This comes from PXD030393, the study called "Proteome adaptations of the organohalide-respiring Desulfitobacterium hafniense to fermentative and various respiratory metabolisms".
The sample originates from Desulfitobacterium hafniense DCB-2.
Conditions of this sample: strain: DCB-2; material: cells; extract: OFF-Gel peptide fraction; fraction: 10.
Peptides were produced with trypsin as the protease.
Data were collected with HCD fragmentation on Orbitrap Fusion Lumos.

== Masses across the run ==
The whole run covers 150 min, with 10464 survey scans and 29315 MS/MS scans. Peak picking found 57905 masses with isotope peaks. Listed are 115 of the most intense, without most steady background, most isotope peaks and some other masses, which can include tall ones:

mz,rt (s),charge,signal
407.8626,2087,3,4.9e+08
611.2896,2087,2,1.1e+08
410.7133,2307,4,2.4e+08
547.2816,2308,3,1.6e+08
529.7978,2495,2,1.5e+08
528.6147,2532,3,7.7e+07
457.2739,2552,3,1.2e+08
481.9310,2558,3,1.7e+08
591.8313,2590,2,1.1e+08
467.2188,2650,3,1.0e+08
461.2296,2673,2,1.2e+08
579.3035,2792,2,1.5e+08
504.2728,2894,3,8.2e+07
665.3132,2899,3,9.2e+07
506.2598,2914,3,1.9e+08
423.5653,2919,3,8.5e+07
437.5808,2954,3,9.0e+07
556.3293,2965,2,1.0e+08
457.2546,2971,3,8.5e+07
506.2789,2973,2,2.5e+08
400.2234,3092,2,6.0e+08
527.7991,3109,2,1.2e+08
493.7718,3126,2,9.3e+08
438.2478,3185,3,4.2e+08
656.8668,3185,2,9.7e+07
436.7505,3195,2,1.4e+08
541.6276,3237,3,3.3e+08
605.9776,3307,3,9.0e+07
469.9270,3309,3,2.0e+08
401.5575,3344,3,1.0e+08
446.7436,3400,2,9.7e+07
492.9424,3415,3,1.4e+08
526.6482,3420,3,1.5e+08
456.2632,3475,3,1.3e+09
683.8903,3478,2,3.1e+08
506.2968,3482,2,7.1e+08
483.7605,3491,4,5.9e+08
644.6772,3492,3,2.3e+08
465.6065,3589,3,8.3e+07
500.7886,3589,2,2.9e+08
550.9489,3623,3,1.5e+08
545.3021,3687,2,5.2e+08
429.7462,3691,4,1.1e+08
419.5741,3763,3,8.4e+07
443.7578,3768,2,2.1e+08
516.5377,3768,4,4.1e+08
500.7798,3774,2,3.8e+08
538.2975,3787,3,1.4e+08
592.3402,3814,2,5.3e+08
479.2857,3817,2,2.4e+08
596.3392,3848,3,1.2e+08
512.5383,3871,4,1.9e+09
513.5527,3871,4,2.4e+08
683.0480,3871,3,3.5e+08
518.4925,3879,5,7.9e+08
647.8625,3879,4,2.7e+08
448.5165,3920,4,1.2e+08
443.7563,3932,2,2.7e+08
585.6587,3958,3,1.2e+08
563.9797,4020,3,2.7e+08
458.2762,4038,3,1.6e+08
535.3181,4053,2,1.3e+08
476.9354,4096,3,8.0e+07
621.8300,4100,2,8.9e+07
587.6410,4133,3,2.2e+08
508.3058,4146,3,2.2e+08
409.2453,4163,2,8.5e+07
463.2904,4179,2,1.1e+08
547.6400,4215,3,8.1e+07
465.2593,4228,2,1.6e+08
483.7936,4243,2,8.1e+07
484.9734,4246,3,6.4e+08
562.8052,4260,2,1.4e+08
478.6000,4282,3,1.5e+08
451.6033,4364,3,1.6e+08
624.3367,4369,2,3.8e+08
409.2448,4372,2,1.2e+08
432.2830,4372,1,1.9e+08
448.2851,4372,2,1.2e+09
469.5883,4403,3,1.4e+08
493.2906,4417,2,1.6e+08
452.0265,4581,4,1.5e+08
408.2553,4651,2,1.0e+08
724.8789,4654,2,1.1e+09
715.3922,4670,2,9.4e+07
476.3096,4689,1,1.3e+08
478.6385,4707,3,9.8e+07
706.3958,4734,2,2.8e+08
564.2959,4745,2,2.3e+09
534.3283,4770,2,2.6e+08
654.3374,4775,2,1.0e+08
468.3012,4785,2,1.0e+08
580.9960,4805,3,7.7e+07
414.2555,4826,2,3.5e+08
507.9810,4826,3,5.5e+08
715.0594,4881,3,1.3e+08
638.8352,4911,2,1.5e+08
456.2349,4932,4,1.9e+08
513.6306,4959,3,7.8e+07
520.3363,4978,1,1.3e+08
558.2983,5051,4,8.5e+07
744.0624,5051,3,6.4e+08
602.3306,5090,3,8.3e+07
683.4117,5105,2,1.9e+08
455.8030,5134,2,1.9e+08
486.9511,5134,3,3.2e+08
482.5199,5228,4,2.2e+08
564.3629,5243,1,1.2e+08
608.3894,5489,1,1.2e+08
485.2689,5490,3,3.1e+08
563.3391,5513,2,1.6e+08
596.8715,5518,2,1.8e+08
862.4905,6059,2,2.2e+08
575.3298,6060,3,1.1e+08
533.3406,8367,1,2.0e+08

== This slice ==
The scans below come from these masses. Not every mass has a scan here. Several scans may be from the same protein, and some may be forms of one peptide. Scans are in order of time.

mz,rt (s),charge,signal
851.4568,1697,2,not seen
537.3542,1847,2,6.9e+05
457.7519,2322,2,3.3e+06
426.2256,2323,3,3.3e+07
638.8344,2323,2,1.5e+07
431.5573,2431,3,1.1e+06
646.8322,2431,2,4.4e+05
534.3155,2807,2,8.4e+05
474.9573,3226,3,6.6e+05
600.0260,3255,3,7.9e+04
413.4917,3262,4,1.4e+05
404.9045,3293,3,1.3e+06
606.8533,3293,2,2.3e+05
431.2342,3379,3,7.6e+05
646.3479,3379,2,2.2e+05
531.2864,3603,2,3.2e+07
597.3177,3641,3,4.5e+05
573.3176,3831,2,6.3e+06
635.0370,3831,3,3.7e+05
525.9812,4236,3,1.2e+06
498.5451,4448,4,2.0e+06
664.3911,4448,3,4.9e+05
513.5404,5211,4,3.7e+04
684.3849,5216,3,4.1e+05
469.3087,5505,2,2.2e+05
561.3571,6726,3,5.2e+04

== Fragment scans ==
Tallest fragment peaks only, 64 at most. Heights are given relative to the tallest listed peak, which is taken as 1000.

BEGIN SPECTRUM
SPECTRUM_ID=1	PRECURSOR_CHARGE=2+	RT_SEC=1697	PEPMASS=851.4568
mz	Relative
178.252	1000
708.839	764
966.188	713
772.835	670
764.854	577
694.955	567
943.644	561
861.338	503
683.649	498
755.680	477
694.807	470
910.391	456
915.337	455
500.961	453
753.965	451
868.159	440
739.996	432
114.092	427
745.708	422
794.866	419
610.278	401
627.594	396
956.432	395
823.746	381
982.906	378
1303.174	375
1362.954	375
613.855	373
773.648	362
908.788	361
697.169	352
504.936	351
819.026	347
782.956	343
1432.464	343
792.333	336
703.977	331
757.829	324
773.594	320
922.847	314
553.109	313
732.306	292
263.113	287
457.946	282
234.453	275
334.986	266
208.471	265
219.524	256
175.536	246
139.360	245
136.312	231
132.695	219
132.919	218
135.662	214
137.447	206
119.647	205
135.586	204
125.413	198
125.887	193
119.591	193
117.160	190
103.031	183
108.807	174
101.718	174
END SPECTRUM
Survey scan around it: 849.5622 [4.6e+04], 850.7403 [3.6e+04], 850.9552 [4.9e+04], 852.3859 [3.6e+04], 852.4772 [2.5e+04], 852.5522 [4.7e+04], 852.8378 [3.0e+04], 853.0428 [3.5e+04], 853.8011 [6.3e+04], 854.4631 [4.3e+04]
Peak assignments: none
Interpretation: no reliable match

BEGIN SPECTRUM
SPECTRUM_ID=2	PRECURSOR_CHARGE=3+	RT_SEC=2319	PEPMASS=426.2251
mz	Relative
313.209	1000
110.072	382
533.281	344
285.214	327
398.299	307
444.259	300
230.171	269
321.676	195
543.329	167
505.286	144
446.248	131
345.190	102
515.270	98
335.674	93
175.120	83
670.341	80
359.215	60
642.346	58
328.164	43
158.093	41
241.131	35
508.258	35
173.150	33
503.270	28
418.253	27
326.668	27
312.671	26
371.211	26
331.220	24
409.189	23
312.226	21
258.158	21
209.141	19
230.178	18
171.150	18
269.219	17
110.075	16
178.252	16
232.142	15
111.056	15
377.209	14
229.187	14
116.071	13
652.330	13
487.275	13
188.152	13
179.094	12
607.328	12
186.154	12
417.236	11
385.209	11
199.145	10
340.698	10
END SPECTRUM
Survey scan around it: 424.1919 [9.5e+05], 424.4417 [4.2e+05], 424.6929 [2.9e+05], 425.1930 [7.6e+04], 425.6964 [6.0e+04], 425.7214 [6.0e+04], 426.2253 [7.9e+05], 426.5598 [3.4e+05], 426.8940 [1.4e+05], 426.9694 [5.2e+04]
Peak assignments:
immonium H	110.072
b3	533.281
y4-CH4SO	444.259
intact tag	230.171
y5-CH4SO	543.329
a3	505.286
b2	446.248
y3-CH4SO	345.190
b3-H2O	515.270
b4++	335.674
y1	175.120
b4	670.341
b1	359.215
a4	642.346
y1-NH3	158.093
y4	508.258
a2	418.253
b4-H2O++	326.668
a1	331.220
y3	409.189
y2-CH4SO	258.158
b4-H2O	652.330
y5	607.328
b5++	385.209
Interpretation: (+229.16)-ESSHVVSM(+15.99)R
Chance of being right: 0.99
Next best: n/a
From: Glycerol operon regulatory protein (Dhaf_4386, B8FVI9)

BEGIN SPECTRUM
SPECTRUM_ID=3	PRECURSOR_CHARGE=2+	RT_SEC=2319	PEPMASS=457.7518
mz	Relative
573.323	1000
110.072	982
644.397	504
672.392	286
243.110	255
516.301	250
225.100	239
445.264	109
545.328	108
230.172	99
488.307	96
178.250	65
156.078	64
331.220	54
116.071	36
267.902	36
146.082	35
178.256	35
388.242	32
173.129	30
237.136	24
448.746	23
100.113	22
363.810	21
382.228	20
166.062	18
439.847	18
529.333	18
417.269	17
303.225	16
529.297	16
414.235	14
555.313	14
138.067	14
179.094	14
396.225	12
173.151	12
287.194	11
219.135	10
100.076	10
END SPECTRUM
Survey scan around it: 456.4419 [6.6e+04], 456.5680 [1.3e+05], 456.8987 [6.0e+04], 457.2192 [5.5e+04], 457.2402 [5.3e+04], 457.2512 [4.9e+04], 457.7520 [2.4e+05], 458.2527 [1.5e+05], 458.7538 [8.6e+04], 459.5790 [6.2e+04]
Peak assignments:
b5	573.323
immonium H	110.072
a6	644.397
b6	672.392
y2	243.110
b4	516.301
y2-H2O	225.100
b3	445.264
a5	545.328
intact tag	230.172
a4	488.307
b1	331.220
b2	388.242
int(VH)	237.136
precursor-H2O++	448.746
a3	417.269
a1	303.225
b5-H2O	555.313
b7-H2O++	396.225
Interpretation: (+229.16)-TGGAGVHS
Chance of being right: 0.98
Next best: n/a
From: cysteine desulfurase (Dhaf_3910, B8FSD7)

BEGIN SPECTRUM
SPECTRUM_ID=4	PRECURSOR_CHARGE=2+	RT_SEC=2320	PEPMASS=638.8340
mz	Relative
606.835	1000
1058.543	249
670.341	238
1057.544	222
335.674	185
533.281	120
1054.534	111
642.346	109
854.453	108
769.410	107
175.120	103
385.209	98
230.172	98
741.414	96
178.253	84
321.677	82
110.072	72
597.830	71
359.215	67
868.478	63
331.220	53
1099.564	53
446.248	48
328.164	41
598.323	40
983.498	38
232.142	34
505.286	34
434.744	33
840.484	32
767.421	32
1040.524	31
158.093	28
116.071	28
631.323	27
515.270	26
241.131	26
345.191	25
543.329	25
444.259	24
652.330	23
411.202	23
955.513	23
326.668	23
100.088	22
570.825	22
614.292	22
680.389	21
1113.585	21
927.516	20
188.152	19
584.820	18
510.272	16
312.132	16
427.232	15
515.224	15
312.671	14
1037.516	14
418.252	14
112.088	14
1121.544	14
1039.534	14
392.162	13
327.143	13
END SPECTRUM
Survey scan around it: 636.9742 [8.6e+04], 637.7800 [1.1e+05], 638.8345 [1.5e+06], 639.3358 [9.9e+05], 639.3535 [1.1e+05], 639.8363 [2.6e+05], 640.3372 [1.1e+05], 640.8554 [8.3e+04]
Same neutral mass as scan 2, in a different charge state and at about the same time. Recurring here: that scan's b1, b2, b3, b4, b4++, b5++ and y1.
Peak assignments:
precursor-CH4SO++	606.835
b4	670.341
b4++	335.674
b3	533.281
a4	642.346
y8-CH4SO	854.453
b5	769.410
y1	175.120
b5++	385.209
intact tag	230.172
a5	741.414
immonium H	110.072
b1	359.215
b6	868.478
a1	331.220
b2	446.248
a3	505.286
b6++	434.744
a6	840.484
y7-CH4SO	767.421
y1-NH3	158.093
b3-H2O	515.270
y3-CH4SO	345.191
y5-CH4SO	543.329
y4-CH4SO	444.259
b4-H2O	652.330
int(SSHV)	411.202
b7	955.513
b4-H2O++	326.668
y6-CH4SO	680.389
a7	927.516
int(SSH)	312.132
a2	418.252
immonium R-NH3	112.088
y3-NH3	392.162
Interpretation: (+229.16)-ESSHVVSM(+15.99)R
Chance of being right: 0.99
Next best: n/a
From: Glycerol operon regulatory protein (Dhaf_4386, B8FVI9)

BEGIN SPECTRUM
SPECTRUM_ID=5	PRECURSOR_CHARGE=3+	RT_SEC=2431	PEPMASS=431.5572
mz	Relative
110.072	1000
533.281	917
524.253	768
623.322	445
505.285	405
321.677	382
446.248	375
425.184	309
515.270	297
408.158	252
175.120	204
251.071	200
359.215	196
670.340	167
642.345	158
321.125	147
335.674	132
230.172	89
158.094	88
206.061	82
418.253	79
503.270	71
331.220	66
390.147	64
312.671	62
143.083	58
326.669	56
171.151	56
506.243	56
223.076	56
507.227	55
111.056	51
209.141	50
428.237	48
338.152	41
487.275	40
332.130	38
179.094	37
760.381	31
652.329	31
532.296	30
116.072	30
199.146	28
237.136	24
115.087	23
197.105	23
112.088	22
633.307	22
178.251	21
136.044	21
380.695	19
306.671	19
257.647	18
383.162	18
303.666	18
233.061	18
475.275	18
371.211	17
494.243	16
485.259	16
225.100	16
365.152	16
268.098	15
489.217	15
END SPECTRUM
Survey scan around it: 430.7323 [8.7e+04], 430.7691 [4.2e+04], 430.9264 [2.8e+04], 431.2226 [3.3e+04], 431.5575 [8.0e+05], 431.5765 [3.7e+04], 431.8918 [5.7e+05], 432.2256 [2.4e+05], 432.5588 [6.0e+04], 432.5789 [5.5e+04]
Compared with scan 2, the neutral mass is about 16.00 Da heavier. Shared peaks include scan 2's b1, b2, b3, b4, b4++ and y1. Shifted by that mass: that scan's y3 to 425.184, y4 to 524.253, y5 to 623.322.
Peak assignments:
immonium H	110.072
b3	533.281
y4	524.253
y5	623.322
a3	505.285
b2	446.248
y3	425.184
b3-H2O	515.270
y3-NH3	408.158
y1	175.120
int(SM(+31.99))	251.071
b1	359.215
b4	670.340
a4	642.345
y2-NH3	321.125
b4++	335.674
intact tag	230.172
y1-NH3	158.094
a2	418.253
a1	331.220
b4-H2O++	326.669
int(VV-CO)	171.151
y4-H2O	506.243
int(SM(+31.99)-CO)	223.076
y4-NH3	507.227
int(HV-CO)	209.141
b2-H2O	428.237
y2	338.152
y6	760.381
b4-H2O	652.329
int(VV)	199.146
int(HV)	237.136
int(SH-CO)	197.105
immonium R-NH3	112.088
y6++	380.695
int(SM(+31.99)-H2O)	233.061
int(SH)	225.100
Interpretation: (+229.16)-ESSHVVSM(+31.99)R
Chance of being right: 0.90
Next best: n/a
From: Glycerol operon regulatory protein (Dhaf_4386, B8FVI9)

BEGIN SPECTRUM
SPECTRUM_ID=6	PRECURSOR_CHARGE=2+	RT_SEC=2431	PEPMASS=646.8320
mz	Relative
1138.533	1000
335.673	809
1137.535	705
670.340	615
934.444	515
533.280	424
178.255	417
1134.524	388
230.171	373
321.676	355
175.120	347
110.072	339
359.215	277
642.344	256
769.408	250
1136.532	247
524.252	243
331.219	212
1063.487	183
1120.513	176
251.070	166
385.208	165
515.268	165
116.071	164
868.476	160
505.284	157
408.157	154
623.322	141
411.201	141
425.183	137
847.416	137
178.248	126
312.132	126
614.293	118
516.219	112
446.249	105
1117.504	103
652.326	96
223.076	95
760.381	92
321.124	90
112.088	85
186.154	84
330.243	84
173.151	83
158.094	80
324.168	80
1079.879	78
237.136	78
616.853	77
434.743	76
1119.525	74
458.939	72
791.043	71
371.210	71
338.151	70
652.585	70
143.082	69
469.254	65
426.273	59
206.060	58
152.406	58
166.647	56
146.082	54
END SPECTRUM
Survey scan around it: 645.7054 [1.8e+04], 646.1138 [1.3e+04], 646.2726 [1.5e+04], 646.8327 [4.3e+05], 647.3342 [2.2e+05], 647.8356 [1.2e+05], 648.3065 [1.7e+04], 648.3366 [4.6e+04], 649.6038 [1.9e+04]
The same neutral mass as scan 5, in a different charge state and at about the same time. The peaks in common include scan 5's b4, b4++, y1, y2, y3, y4, y5 and y6.
Peak assignments:
b4++	335.673
b4	670.340
y8	934.444
b3	533.280
intact tag	230.171
y1	175.120
immonium H	110.072
b1	359.215
a4	642.344
b5	769.408
y4	524.252
a1	331.219
int(SM(+31.99))	251.070
b5++	385.208
b3-H2O	515.268
b6	868.476
a3	505.284
y3-NH3	408.157
y5	623.322
int(SSHV)	411.201
y3	425.183
y7	847.416
int(SSH)	312.132
b2	446.249
b4-H2O	652.326
int(SM(+31.99)-CO)	223.076
y6	760.381
y2-NH3	321.124
immonium R-NH3	112.088
y1-NH3	158.094
int(SHV)	324.168
int(HV)	237.136
b6++	434.743
y2	338.151
b7-H2O++	469.254
Interpretation: (+229.16)-ESSHVVSM(+31.99)R
Chance of being right: 0.90
Next best: n/a
From: Glycerol operon regulatory protein (Dhaf_4386, B8FVI9)

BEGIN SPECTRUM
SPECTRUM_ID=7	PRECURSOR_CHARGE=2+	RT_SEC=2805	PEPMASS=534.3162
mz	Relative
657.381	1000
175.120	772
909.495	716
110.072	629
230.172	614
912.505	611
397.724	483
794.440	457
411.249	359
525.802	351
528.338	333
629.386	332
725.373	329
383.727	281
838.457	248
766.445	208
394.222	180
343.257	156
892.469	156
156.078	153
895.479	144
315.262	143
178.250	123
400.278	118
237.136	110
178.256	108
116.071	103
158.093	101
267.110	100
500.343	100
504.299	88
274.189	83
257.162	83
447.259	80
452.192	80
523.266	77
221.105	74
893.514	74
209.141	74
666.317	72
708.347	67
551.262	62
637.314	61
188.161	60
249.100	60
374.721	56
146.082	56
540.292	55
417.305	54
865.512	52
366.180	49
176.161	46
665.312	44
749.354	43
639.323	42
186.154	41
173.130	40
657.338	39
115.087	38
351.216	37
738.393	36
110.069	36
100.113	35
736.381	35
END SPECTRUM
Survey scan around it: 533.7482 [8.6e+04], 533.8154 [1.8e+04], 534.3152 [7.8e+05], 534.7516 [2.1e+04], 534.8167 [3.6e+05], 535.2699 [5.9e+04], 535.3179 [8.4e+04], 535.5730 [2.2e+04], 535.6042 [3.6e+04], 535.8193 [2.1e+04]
Peak assignments:
b4	657.381
y1	175.120
immonium H	110.072
intact tag	230.172
b5++	397.724
b5	794.440
y3	411.249
precursor-NH3++	525.802
b3	528.338
a4	629.386
y6	725.373
a5	766.445
y3-NH3	394.222
b1	343.257
a1	315.262
b2	400.278
int(HV)	237.136
y1-NH3	158.093
int(EH)	267.110
a3	500.343
y2	274.189
y2-NH3	257.162
b6++	447.259
int(GQEH)	452.192
y4-NH3	523.266
b6	893.514
int(HV-CO)	209.141
y6-NH3	708.347
int(EH-H2O)	249.100
y4	540.292
a6	865.512
int(EHV)	366.180
Interpretation: (+229.16)-LGQEHVR
Chance of being right: 0.99
Next best: n/a
From: Phosphopentomutase (deoB, B8FPN5)

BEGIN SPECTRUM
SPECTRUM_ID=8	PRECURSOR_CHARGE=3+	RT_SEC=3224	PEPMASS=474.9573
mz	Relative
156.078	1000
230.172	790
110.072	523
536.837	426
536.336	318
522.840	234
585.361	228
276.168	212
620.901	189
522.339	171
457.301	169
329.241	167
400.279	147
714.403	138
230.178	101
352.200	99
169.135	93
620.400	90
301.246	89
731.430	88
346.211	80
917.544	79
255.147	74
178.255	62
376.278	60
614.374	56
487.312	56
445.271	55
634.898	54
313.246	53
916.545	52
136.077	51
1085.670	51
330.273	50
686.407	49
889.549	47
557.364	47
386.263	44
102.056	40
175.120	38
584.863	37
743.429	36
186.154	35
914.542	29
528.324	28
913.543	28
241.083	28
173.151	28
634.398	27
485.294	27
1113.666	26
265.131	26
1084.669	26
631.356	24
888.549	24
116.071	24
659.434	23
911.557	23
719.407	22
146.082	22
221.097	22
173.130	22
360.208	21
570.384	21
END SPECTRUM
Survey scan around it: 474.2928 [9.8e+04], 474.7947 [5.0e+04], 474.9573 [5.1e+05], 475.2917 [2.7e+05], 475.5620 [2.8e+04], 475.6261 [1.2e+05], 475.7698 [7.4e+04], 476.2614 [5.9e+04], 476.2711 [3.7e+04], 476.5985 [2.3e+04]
Peak assignments:
y1	156.078
intact tag	230.172
immonium H	110.072
b6++ isotope	536.837
b6++	536.336
b4	585.361
b3	457.301
b1	329.241
b2	400.279
b5	714.403
y3	352.200
a1	301.246
y2	255.147
int(EK(+229.16))	487.312
a5	686.407
a4	557.364
immonium E	102.056
b7++	584.863
b8++	634.398
Interpretation: (+229.16)-VAGQEK(+229.16)PVH
Chance of being right: 0.99
Next best: n/a
From: Catalase (Dhaf_1329, B8G267)

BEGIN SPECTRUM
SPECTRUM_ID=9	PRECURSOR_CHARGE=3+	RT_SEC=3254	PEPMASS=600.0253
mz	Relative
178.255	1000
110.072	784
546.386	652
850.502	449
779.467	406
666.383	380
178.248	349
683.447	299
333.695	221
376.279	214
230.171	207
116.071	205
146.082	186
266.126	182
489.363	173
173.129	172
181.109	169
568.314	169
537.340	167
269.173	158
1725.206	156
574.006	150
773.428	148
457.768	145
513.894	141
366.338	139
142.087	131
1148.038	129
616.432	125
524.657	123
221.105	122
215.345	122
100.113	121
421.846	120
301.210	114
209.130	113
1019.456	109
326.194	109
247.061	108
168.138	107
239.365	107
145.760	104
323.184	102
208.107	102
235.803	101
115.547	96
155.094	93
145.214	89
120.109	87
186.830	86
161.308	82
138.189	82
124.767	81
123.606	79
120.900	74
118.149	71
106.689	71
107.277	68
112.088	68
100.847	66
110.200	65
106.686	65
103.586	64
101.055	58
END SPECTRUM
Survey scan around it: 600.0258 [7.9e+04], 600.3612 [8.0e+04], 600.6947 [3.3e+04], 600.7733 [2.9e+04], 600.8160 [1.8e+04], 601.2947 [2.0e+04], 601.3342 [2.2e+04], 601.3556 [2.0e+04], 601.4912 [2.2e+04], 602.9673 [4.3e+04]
Peak assignments:
immonium H	110.072
y3	546.386
b6	850.502
b5	779.467
b4	666.383
y4	683.447
b4++	333.695
y1	376.279
intact tag	230.171
y2	489.363
b3	537.340
b3++	269.173
b1	301.210
Interpretation: (+229.16)-AVHELAHQHGIK(+229.16)
Chance of being right: 0.99
Next best: n/a
From: Tyrosine phenol-lyase (tpl, B8FPV5)

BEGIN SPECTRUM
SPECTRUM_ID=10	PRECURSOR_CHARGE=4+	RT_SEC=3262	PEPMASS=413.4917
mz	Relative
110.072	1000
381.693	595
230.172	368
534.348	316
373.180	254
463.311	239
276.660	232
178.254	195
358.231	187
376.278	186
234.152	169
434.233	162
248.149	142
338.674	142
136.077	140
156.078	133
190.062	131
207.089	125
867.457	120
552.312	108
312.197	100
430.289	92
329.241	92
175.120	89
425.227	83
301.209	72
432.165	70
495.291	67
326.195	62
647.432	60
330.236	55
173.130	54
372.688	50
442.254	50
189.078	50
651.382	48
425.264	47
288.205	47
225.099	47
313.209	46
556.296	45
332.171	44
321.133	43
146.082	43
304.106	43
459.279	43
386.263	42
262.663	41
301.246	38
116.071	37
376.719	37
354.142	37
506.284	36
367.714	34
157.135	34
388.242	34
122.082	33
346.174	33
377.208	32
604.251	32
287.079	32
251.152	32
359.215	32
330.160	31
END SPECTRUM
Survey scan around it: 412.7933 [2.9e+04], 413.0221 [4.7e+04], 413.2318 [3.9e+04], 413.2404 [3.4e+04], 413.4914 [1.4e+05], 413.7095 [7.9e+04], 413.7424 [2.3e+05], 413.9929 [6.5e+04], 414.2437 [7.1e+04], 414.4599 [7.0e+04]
Peak assignments:
immonium H	110.072
intact tag	230.172
y3	534.348
y2	463.311
b4++	276.660
b2	358.231
y1	376.278
b7++	434.233
b3++	248.149
b7	867.457
b4	552.312
b7-H2O++	425.227
b1	301.209
b3	495.291
b5++	326.195
y4	647.432
a2	330.236
b5	651.382
b6++	376.719
int(TDH)	354.142
b6-H2O++	367.714
int(HL)	251.152
Interpretation: (+229.16)-AGHGVTDHLASK(+229.16)
Chance of being right: 0.99
Next best: n/a
From: Phosphopentomutase (deoB, B8FPN5)

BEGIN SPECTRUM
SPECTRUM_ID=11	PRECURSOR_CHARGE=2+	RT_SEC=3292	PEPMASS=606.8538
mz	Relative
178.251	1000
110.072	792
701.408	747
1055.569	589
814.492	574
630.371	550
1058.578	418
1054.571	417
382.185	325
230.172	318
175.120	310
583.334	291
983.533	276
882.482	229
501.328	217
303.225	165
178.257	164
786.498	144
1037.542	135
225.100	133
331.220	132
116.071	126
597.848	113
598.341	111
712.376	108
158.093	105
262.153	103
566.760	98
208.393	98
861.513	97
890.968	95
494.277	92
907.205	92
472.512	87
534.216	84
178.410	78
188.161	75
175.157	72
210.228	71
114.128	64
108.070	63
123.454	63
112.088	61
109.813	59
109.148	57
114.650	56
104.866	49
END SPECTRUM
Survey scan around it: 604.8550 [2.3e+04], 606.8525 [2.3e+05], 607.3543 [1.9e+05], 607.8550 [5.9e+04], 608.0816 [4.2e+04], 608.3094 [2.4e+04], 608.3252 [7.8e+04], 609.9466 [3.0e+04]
Peak assignments:
immonium H	110.072
b5	701.408
b6	814.492
b4	630.371
y3-NH3	382.185
intact tag	230.172
y1	175.120
y5	583.334
y8	882.482
b3	501.328
a1	303.225
a6	786.498
int(HS)	225.100
b1	331.220
precursor-H2O++	597.848
precursor-NH3++	598.341
y6	712.376
y1-NH3	158.093
y2	262.153
immonium R-NH3	112.088
Interpretation: (+229.16)-TGIEAIHSR
Chance of being right: 0.99
Next best: n/a
From: cysteine desulfurase (Dhaf_3910, B8FSD7)

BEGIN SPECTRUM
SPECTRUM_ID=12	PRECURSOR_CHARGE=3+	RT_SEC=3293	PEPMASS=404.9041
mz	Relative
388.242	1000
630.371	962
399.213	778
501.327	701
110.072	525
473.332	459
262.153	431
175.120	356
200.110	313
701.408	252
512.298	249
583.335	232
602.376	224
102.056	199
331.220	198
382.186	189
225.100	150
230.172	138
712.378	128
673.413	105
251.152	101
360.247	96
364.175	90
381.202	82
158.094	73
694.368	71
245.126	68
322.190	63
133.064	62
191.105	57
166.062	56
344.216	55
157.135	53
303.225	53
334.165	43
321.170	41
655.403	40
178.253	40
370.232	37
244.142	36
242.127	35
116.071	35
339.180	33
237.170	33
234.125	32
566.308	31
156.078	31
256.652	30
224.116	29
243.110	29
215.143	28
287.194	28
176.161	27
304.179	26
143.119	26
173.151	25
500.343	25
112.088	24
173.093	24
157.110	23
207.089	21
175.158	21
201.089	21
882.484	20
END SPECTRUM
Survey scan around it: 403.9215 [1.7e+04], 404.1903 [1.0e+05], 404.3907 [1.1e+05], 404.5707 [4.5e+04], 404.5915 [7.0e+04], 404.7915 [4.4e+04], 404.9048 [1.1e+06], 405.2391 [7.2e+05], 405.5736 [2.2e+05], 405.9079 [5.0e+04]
Same neutral mass as scan 11, at another charge and at about the same time. The peaks in common include scan 11's b3, b4, b5, y1, y2, y5, y6 and y8.
Peak assignments:
b2	388.242
b4	630.371
y3	399.213
b3	501.327
immonium H	110.072
a3	473.332
y2	262.153
y1	175.120
y3++	200.110
b5	701.408
y4	512.298
y5	583.335
a4	602.376
immonium E	102.056
b1	331.220
y3-NH3	382.186
int(HS)	225.100
intact tag	230.172
y6	712.378
a5	673.413
int(IH)	251.152
a2	360.247
y3-H2O	381.202
y1-NH3	158.094
y6-H2O	694.368
y2-NH3	245.126
int(AIH)	322.190
y3-H2O++	191.105
a1	303.225
b2-H2O	370.232
y2-H2O	244.142
y5-NH3	566.308
y4++	256.652
immonium R-NH3	112.088
int(EA-CO)	173.093
y1-H2O	157.110
int(HS-H2O)	207.089
int(EA)	201.089
y8	882.484
Interpretation: (+229.16)-TGIEAIHSR
Chance of being right: 0.99
Next best: n/a
From: cysteine desulfurase (Dhaf_3910, B8FSD7)

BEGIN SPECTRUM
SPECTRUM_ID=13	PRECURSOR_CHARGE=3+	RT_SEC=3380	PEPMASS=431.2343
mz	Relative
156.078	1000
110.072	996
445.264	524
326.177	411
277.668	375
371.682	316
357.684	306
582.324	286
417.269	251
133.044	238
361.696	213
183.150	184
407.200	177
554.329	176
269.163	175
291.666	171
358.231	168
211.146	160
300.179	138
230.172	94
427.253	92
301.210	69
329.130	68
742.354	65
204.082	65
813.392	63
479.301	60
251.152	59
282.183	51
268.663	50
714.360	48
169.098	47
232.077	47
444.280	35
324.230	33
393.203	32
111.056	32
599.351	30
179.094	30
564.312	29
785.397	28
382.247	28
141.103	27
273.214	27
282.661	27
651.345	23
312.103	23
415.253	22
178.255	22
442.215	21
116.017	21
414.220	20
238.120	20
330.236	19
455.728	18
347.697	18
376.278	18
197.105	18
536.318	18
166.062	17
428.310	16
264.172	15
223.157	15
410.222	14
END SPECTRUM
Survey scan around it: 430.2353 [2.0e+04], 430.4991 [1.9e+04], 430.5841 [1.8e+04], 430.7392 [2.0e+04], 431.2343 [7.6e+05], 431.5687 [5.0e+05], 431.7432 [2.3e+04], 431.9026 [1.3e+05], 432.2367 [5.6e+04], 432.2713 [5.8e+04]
Peak assignments:
y1	156.078
immonium H	110.072
b3	445.264
b5++	371.682
b4	582.324
a3	417.269
immonium C(cam)	133.044
int(PL-CO)	183.150
b6++	407.200
a4	554.329
y2	269.163
b4++	291.666
b2	358.231
int(PL)	211.146
intact tag	230.172
b3-H2O	427.253
b1	301.210
int(C(+57.02)AP)	329.130
b5	742.354
int(C(+57.02)A-CO)	204.082
b6	813.392
y4	479.301
y2-H2O	251.152
int(APL)	282.183
a5	714.360
int(AP)	169.098
int(C(+57.02)A)	232.077
int(PLL)	324.230
b4-H2O	564.312
a6	785.397
y3	382.247
int(AP-CO)	141.103
a1	273.214
b4-H2O++	282.661
int(C(+57.02)APL)	442.215
a2	330.236
b7++	455.728
Interpretation: (+229.16)-AGSHC(+57.02)APLLH
Chance of being right: 0.99
Next best: n/a
From: cysteine desulfurase (Dhaf_3910, B8FSD7)

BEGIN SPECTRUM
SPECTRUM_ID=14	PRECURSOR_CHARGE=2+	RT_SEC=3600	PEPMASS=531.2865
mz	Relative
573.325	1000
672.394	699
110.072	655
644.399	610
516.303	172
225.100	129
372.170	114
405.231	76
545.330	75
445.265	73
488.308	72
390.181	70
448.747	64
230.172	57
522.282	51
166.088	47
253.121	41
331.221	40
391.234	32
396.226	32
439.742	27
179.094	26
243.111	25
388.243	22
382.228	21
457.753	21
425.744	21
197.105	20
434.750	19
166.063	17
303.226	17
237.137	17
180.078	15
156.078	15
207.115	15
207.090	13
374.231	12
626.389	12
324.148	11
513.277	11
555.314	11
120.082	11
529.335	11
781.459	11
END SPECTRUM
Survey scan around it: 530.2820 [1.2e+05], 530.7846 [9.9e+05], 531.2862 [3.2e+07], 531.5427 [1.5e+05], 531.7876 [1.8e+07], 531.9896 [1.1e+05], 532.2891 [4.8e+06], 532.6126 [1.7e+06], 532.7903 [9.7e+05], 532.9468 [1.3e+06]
Relative to scan 3, this peptide measures about 147.07 Da heavier. Shared peaks include scan 3's b1, b2, b3, b4, b5 and b6. Moved by the same mass: that scan's y2 to 390.181 (y3 here).
Peak assignments:
b5	573.325
b6	672.394
immonium H	110.072
a6	644.399
b4	516.303
int(HS)	225.100
y3-H2O	372.170
b7++	405.231
a5	545.330
b3	445.265
a4	488.308
y3	390.181
b8++	448.747
intact tag	230.172
precursor-H2O++	522.282
y1	166.088
y2	253.121
b1	331.221
b7-H2O++	396.226
b8-H2O++	439.742
int(GGAG)	243.111
b2	388.243
int(HS-CO)	197.105
a1	303.226
int(VH)	237.137
int(HS-H2O)	207.090
b5-H2O	555.314
immonium F	120.082
Interpretation: (+229.16)-TGGAGVHSF
Chance of being right: 0.99
Next best: n/a
From: cysteine desulfurase (Dhaf_3910, B8FSD7)

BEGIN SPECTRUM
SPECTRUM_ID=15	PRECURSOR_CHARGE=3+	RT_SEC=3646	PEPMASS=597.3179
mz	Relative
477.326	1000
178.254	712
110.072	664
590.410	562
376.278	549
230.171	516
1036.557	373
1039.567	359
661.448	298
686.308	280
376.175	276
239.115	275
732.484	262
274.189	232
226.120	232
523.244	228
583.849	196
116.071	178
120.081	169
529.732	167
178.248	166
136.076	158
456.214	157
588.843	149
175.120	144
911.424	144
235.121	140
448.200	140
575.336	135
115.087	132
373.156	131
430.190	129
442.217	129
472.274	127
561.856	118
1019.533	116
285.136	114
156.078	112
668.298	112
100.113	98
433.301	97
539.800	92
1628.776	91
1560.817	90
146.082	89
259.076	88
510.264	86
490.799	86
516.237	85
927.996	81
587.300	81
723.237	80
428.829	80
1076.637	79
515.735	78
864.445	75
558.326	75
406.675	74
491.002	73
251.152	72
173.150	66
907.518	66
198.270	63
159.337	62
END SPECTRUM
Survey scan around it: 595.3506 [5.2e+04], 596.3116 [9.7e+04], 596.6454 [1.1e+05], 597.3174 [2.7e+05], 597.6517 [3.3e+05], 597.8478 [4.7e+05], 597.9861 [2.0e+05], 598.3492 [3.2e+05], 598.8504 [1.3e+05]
Peak assignments:
y2	477.326
immonium H	110.072
y3	590.410
y1	376.278
intact tag	230.171
y4	661.448
b5	686.308
b3	376.175
b2	239.115
y5	732.484
int(PQ)	226.120
b4	523.244
immonium F	120.081
b8++	529.732
immonium Y	136.076
b7++	456.214
b7	911.424
int(HFY)	448.200
int(PQM(+15.99))	373.156
int(HF)	285.136
b5-H2O	668.298
Interpretation: THHFYPQM(+15.99)AALTK(+229.16)
Chance of being right: 0.99
Next best: n/a
From: Cytoplasmic chaperone TorD family protein (Dhaf_2340, B8FTD7)

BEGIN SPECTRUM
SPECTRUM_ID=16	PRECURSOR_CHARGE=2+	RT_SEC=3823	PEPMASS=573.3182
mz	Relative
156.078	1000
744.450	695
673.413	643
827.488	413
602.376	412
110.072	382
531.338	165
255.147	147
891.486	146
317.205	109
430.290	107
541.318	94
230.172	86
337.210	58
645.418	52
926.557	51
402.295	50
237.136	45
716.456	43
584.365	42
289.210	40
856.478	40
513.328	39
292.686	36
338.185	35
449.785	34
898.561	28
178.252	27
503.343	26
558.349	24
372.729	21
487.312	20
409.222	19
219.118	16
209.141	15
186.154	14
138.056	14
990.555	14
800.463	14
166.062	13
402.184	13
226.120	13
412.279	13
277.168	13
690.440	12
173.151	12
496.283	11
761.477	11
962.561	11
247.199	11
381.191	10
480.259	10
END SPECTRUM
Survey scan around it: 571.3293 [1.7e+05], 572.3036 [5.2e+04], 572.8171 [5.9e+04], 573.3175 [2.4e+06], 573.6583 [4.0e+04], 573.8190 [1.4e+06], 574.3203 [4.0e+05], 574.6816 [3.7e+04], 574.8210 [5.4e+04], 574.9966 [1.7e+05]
Peak assignments:
y1	156.078
b6	744.450
b5	673.413
b7-CH4SO	827.488
b4	602.376
immonium H	110.072
b3	531.338
y2	255.147
b7	891.486
b1	317.205
b2	430.290
precursor-CH4SO++	541.318
intact tag	230.172
a5	645.418
b8-CH4SO	926.557
a2	402.295
y2-H2O	237.136
a6	716.456
b4-H2O	584.365
a1	289.210
b3-H2O	513.328
y3-CH4SO	338.185
a3	503.343
y4-CH4SO	409.222
b8	990.555
y3	402.184
b2-H2O	412.279
a8	962.561
y5-CH4SO	480.259
Interpretation: (+229.16)-SITAAAM(+15.99)VH
Chance of being right: 0.99
Next best: n/a
From: CO dehydrogenase/acetyl-CoA synthase delta subunit, TIM barrel (Dhaf_2793, B8FX98)

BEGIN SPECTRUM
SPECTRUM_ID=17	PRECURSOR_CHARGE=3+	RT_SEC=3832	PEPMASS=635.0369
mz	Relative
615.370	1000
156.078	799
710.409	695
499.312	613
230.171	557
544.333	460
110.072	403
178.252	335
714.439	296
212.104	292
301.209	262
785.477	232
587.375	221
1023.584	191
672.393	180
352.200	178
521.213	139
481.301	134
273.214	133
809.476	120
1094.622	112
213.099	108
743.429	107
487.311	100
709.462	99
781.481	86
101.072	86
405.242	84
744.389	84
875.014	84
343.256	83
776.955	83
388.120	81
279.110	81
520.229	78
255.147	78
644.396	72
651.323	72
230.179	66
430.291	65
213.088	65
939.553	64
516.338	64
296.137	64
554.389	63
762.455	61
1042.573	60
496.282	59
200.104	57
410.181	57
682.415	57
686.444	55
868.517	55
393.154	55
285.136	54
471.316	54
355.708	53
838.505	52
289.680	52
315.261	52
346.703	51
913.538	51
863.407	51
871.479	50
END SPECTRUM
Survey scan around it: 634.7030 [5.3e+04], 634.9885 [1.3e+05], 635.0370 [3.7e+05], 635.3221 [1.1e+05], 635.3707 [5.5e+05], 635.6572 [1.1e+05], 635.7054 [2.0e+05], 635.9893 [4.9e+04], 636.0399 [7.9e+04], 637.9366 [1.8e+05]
Against scan 8, this peptide measures about 480.24 Da heavier. The peaks in common include scan 8's y1, y2 and y3. Moved by the same mass: scan 8's b1 to 809.476 (b6 here).
Peak assignments:
int(QEK(+229.16))	615.370
y1	156.078
b5	710.409
b3	499.312
intact tag	230.171
immonium H	110.072
b1	301.209
y7	1023.584
int(GQEK(+229.16))	672.393
y3	352.200
b3-H2O	481.301
a1	273.214
b6	809.476
y8	1094.622
y4	709.462
a6	781.481
immonium Q	101.072
y2	255.147
int(K(+229.16)PV)	554.389
a5	682.415
a3	471.316
y5	838.505
Interpretation: (+229.16)-APTPNVAGQEK(+229.16)PVH
Chance of being right: 0.99
Next best: n/a
From: Catalase (Dhaf_1329, B8G267)

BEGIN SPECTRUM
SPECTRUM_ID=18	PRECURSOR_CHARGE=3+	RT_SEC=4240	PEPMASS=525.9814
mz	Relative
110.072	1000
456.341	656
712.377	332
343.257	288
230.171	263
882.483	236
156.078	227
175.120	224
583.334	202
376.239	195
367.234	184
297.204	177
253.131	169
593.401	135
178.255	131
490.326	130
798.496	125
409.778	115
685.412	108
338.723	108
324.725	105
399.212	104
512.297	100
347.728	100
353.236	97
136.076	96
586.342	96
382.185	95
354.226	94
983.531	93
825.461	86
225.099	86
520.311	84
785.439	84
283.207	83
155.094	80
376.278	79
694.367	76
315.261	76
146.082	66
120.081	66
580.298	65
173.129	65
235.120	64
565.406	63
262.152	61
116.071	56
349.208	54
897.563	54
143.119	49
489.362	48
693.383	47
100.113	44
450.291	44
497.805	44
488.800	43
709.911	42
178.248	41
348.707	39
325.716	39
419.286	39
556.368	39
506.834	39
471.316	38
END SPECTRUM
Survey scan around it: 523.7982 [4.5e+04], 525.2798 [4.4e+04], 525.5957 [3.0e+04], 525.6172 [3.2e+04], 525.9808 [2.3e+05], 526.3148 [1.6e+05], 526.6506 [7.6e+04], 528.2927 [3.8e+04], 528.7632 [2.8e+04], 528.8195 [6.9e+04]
Against scan 11, this peptide measures about 363.23 Da heavier. The peaks in common include scan 11's y1, y2, y5, y6 and y8.
Peak assignments:
immonium H	110.072
b2	456.341
y6	712.377
b1	343.257
intact tag	230.171
y8	882.483
y1	175.120
y5	583.334
b5++	376.239
b5-H2O++	367.234
b3++	297.204
b3	593.401
b4-H2O++	338.723
y3	399.212
y4	512.297
b4++	347.728
y3-NH3	382.185
y9	983.531
y7	825.461
int(HS)	225.099
y6-H2O	694.367
a1	315.261
a3	565.406
y2	262.152
Interpretation: (+229.16)-ILHTGIEAIHSR
Chance of being right: 0.99
Next best: n/a
From: cysteine desulfurase (Dhaf_3910, B8FSD7)

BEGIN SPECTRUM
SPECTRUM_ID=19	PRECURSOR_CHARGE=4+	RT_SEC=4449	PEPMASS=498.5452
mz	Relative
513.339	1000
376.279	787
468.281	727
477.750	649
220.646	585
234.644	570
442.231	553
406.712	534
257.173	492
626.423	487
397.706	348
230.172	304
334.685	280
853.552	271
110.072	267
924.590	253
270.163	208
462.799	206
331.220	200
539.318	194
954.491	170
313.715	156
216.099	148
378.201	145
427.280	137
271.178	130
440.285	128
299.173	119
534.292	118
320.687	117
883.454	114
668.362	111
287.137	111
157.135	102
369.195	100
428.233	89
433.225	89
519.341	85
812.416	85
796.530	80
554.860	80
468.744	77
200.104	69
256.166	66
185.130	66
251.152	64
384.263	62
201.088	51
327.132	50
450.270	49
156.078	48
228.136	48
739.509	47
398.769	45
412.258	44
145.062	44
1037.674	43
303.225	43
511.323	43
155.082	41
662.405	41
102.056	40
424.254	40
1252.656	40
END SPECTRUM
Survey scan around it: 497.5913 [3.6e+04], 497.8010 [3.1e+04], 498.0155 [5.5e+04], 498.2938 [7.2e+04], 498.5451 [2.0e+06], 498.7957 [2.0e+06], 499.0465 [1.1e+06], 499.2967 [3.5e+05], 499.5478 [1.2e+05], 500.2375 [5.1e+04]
Peak assignments:
y2	513.339
y1	376.279
b2	468.281
b8++	477.750
b2++	234.644
b7++	442.231
b6++	406.712
y2++	257.173
y3	626.423
b6-H2O++	397.706
intact tag	230.172
b4++	334.685
y6	853.552
immonium H	110.072
y7	924.590
b3++	270.163
y7++	462.799
b1	331.220
b3	539.318
b8	954.491
y3++	313.715
int(SGA)	216.099
b5++	378.201
y6++	427.280
a2	440.285
int(LAGG)	299.173
b9++	534.292
b7	883.454
b4	668.362
int(SGAA)	287.137
int(AL-CO)	157.135
b5-H2O++	369.195
b7-H2O++	433.225
y8++	519.341
b6	812.416
y5	796.530
y9++	554.860
b8-H2O++	468.744
int(GAA)	200.104
int(AAL)	256.166
int(AL)	185.130
int(LH)	251.152
int(AE)	201.088
b2-H2O	450.270
int(GGI)	228.136
y4	739.509
y5++	398.769
int(SG)	145.062
y8	1037.674
a1	303.225
a3	511.323
y12++	662.405
immonium E	102.056
b12	1252.656
Interpretation: (+229.16)-THAESGAALAGGILHK(+229.16)
Chance of being right: 0.99
Next best: n/a
From: Metal dependent phosphohydrolase (Dhaf_3045, B8G007)

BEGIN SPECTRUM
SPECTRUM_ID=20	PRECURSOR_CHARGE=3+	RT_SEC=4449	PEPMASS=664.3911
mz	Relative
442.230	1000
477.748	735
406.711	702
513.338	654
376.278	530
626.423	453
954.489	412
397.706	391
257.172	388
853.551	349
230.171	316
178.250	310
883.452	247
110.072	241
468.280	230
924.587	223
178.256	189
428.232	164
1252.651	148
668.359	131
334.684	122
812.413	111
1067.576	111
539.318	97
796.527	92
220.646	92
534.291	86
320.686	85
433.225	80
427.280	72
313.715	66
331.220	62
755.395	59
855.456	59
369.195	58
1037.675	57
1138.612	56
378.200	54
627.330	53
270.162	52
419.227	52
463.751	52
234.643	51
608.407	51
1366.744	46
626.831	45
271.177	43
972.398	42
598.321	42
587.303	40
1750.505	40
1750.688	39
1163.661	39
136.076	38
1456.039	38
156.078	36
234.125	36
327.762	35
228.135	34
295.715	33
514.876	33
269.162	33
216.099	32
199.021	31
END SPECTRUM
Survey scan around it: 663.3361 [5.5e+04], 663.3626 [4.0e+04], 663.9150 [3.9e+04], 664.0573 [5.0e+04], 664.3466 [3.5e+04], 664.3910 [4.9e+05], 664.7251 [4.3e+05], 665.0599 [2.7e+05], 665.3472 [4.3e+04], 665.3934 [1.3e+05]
The same neutral mass as scan 19, at another charge and at about the same time. Shared peaks include that scan's y2++, y3, y3++, y5, y6, y6++, y7 and y8.
Peak assignments:
b7++	442.230
b8++	477.748
b6++	406.711
y2	513.338
y1	376.278
y3	626.423
b8	954.489
b6-H2O++	397.706
y2++	257.172
y6	853.551
intact tag	230.171
b7	883.452
immonium H	110.072
b2	468.280
y7	924.587
b12	1252.651
b4	668.359
b4++	334.684
b6	812.413
b9	1067.576
b3	539.318
y5	796.527
b9++	534.291
b7-H2O++	433.225
y6++	427.280
y3++	313.715
b1	331.220
b5	755.395
a7	855.456
b5-H2O++	369.195
y8	1037.675
b10	1138.612
b5++	378.200
b12++ isotope	627.330
b3++	270.162
b2++	234.643
y3-H2O	608.407
b12++	626.831
b11++	598.321
int(GGI)	228.135
int(SGA)	216.099
Interpretation: (+229.16)-THAESGAALAGGILHK(+229.16)
Chance of being right: 0.99
Next best: n/a
From: Metal dependent phosphohydrolase (Dhaf_3045, B8G007)

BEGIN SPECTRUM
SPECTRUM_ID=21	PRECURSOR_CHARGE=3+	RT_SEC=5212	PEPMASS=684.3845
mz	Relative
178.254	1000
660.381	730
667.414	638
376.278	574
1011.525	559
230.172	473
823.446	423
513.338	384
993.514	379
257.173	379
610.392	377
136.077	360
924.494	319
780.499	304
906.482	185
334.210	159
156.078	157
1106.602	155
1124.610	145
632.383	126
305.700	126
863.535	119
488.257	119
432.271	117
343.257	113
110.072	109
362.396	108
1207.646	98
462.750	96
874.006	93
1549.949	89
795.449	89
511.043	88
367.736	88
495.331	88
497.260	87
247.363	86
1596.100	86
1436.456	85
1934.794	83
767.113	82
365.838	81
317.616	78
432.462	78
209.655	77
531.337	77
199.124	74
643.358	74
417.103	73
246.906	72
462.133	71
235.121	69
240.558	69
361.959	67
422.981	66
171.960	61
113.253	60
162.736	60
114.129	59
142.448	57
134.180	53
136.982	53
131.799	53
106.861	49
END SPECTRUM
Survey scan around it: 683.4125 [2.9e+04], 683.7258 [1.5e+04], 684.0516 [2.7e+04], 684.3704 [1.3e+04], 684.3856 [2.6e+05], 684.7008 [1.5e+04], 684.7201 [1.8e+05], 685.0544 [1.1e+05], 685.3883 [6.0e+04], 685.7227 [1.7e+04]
Peak assignments:
b4	660.381
y4	667.414
y1	376.278
b7	1011.525
intact tag	230.172
b5	823.446
y2	513.338
b7-H2O	993.514
y2++	257.173
y3	610.392
immonium Y	136.077
b6	924.494
y5	780.499
b6-H2O	906.482
y4++	334.210
b8-H2O	1106.602
b8	1124.610
a4	632.383
y3++	305.700
y6-CH4SO	863.535
b1	343.257
immonium H	110.072
b9-CH4SO	1207.646
a5	795.449
y2-H2O	495.331
b3	531.337
int(PH)	235.121
Interpretation: (+229.16)-LTSEYTSLM(+15.99)IGPHK(+229.16)
Chance of being right: 0.99
Next best: n/a
From: Cytoplasmic chaperone TorD family protein (Dhaf_2340, B8FTD7)

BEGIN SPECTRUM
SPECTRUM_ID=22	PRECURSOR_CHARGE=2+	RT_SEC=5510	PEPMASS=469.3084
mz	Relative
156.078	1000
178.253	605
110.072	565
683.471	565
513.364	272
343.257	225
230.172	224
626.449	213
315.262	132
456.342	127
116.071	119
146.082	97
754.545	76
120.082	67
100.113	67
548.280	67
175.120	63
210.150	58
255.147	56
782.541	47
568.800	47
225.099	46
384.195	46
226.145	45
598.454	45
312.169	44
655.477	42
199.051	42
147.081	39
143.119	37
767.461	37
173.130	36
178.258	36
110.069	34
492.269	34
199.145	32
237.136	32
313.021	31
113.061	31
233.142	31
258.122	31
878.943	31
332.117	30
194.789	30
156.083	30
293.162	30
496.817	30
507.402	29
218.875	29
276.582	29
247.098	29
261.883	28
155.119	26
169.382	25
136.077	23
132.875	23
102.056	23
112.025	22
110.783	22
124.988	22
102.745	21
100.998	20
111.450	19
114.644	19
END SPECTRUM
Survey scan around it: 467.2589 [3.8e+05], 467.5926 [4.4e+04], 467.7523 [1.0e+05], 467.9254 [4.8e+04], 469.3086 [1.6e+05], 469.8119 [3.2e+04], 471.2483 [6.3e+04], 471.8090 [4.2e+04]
Peak assignments:
y1	156.078
immonium H	110.072
b5	683.471
b3	513.364
b1	343.257
intact tag	230.172
b4	626.449
a1	315.262
b2	456.342
a6	754.545
y2	255.147
b6	782.541
a4	598.454
y3	312.169
a5	655.477
y2-H2O	237.136
Interpretation: (+229.16)-ILGLGVH
Chance of being right: 0.98
Next best: n/a
From: endopeptidase La (Dhaf_4930, B8G0I8)

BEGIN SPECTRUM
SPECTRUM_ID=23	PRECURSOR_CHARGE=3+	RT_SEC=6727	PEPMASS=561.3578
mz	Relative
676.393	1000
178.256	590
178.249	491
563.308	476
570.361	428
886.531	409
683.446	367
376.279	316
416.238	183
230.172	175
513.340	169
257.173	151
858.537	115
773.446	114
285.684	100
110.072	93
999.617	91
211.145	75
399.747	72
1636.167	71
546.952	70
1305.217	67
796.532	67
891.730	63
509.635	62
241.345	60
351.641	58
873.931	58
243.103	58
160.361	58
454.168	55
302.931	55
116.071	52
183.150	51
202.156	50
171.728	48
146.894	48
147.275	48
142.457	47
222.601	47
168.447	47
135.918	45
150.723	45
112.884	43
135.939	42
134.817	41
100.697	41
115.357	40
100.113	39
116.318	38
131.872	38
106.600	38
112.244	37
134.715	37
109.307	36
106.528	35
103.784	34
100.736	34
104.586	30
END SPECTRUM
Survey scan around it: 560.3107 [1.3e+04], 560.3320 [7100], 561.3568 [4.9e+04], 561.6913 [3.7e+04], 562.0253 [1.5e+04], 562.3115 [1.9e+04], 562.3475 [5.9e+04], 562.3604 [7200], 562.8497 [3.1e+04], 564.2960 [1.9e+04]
Peak assignments:
b4	676.393
b3	563.308
y3	570.361
b6	886.531
y4	683.446
y1	376.279
b2	416.238
intact tag	230.172
y2	513.340
y2++	257.173
a6	858.537
b5	773.446
y3++	285.684
immonium H	110.072
b7	999.617
int(LP)	211.145
y5	796.532
int(LP-CO)	183.150
Interpretation: (+229.16)-ADFLPIILGHK(+229.16)
Chance of being right: 0.99
Next best: n/a
From: PAS modulated sigma54 specific transcriptional regulator, Fis family (Dhaf_2866, B8FXH0)

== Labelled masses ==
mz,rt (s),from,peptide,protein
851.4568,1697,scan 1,not assigned,-
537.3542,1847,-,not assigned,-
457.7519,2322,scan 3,(+229.16)-TGGAGVHS,cysteine desulfurase (B8FSD7)
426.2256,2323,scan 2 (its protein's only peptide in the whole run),(+229.16)-ESSHVVSM(+15.99)R,Glycerol operon regulatory protein (B8FVI9) (rests on one peptide)
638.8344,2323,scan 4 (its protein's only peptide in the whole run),(+229.16)-ESSHVVSM(+15.99)R,Glycerol operon regulatory protein (B8FVI9) (rests on one peptide)
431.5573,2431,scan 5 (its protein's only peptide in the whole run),(+229.16)-ESSHVVSM(+31.99)R,Glycerol operon regulatory protein (B8FVI9) (rests on one peptide)
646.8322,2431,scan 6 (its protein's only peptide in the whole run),(+229.16)-ESSHVVSM(+31.99)R,Glycerol operon regulatory protein (B8FVI9) (rests on one peptide)
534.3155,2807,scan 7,(+229.16)-LGQEHVR,deoB
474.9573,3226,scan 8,(+229.16)-VAGQEK(+229.16)PVH,Catalase (B8G267)
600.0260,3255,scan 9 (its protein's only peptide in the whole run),(+229.16)-AVHELAHQHGIK(+229.16),tpl (rests on one peptide)
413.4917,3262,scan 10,(+229.16)-AGHGVTDHLASK(+229.16),deoB
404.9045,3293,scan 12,(+229.16)-TGIEAIHSR,cysteine desulfurase (B8FSD7)
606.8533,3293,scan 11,(+229.16)-TGIEAIHSR,cysteine desulfurase (B8FSD7)
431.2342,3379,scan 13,(+229.16)-AGSHC(+57.02)APLLH,cysteine desulfurase (B8FSD7)
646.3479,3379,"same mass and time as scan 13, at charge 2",(+229.16)-AGSHC(+57.02)APLLH,cysteine desulfurase (B8FSD7)
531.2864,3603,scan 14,(+229.16)-TGGAGVHSF,cysteine desulfurase (B8FSD7)
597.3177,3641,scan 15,THHFYPQM(+15.99)AALTK(+229.16),Cytoplasmic chaperone TorD family protein (B8FTD7)
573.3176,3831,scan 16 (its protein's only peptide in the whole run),(+229.16)-SITAAAM(+15.99)VH,"CO dehydrogenase/acetyl-CoA synthase delta subunit, TIM barrel (B8FX98) (rests on one peptide)"
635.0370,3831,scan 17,(+229.16)-APTPNVAGQEK(+229.16)PVH,Catalase (B8G267)
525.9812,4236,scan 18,(+229.16)-ILHTGIEAIHSR,cysteine desulfurase (B8FSD7)
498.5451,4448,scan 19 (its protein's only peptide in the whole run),(+229.16)-THAESGAALAGGILHK(+229.16),Metal dependent phosphohydrolase (B8G007) (rests on one peptide)
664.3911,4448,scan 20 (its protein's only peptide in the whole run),(+229.16)-THAESGAALAGGILHK(+229.16),Metal dependent phosphohydrolase (B8G007) (rests on one peptide)
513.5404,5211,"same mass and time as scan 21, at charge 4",(+229.16)-LTSEYTSLM(+15.99)IGPHK(+229.16),Cytoplasmic chaperone TorD family protein (B8FTD7)
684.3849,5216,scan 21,(+229.16)-LTSEYTSLM(+15.99)IGPHK(+229.16),Cytoplasmic chaperone TorD family protein (B8FTD7)
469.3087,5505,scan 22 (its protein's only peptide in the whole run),(+229.16)-ILGLGVH,endopeptidase La (B8G0I8) (rests on one peptide)
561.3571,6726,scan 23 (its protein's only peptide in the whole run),(+229.16)-ADFLPIILGHK(+229.16),"PAS modulated sigma54 specific transcriptional regulator, Fis family (B8FXH0) (rests on one peptide)"

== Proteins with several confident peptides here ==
- Scans 3, 11, 12, 13, 14 and 18: 5 peptides of cysteine desulfurase (Dhaf_3910, B8FSD7). These scans cover residues 217-225, 257-268 and 327-336 of its 376 residues.
- Scans 7 and 10: 2 peptides of Phosphopentomutase (deoB, B8FPN5). These scans cover residues 136-142 and 242-253 of its 388 residues.
- Scans 8 and 17: 2 peptides of Catalase (Dhaf_1329, B8G267). These scans cover residues 263-276 of its 276 residues.
- Scans 15 and 21: 2 peptides of Cytoplasmic chaperone TorD family protein (Dhaf_2340, B8FTD7). These scans cover residues 83-96 and 200-212 of its 229 residues.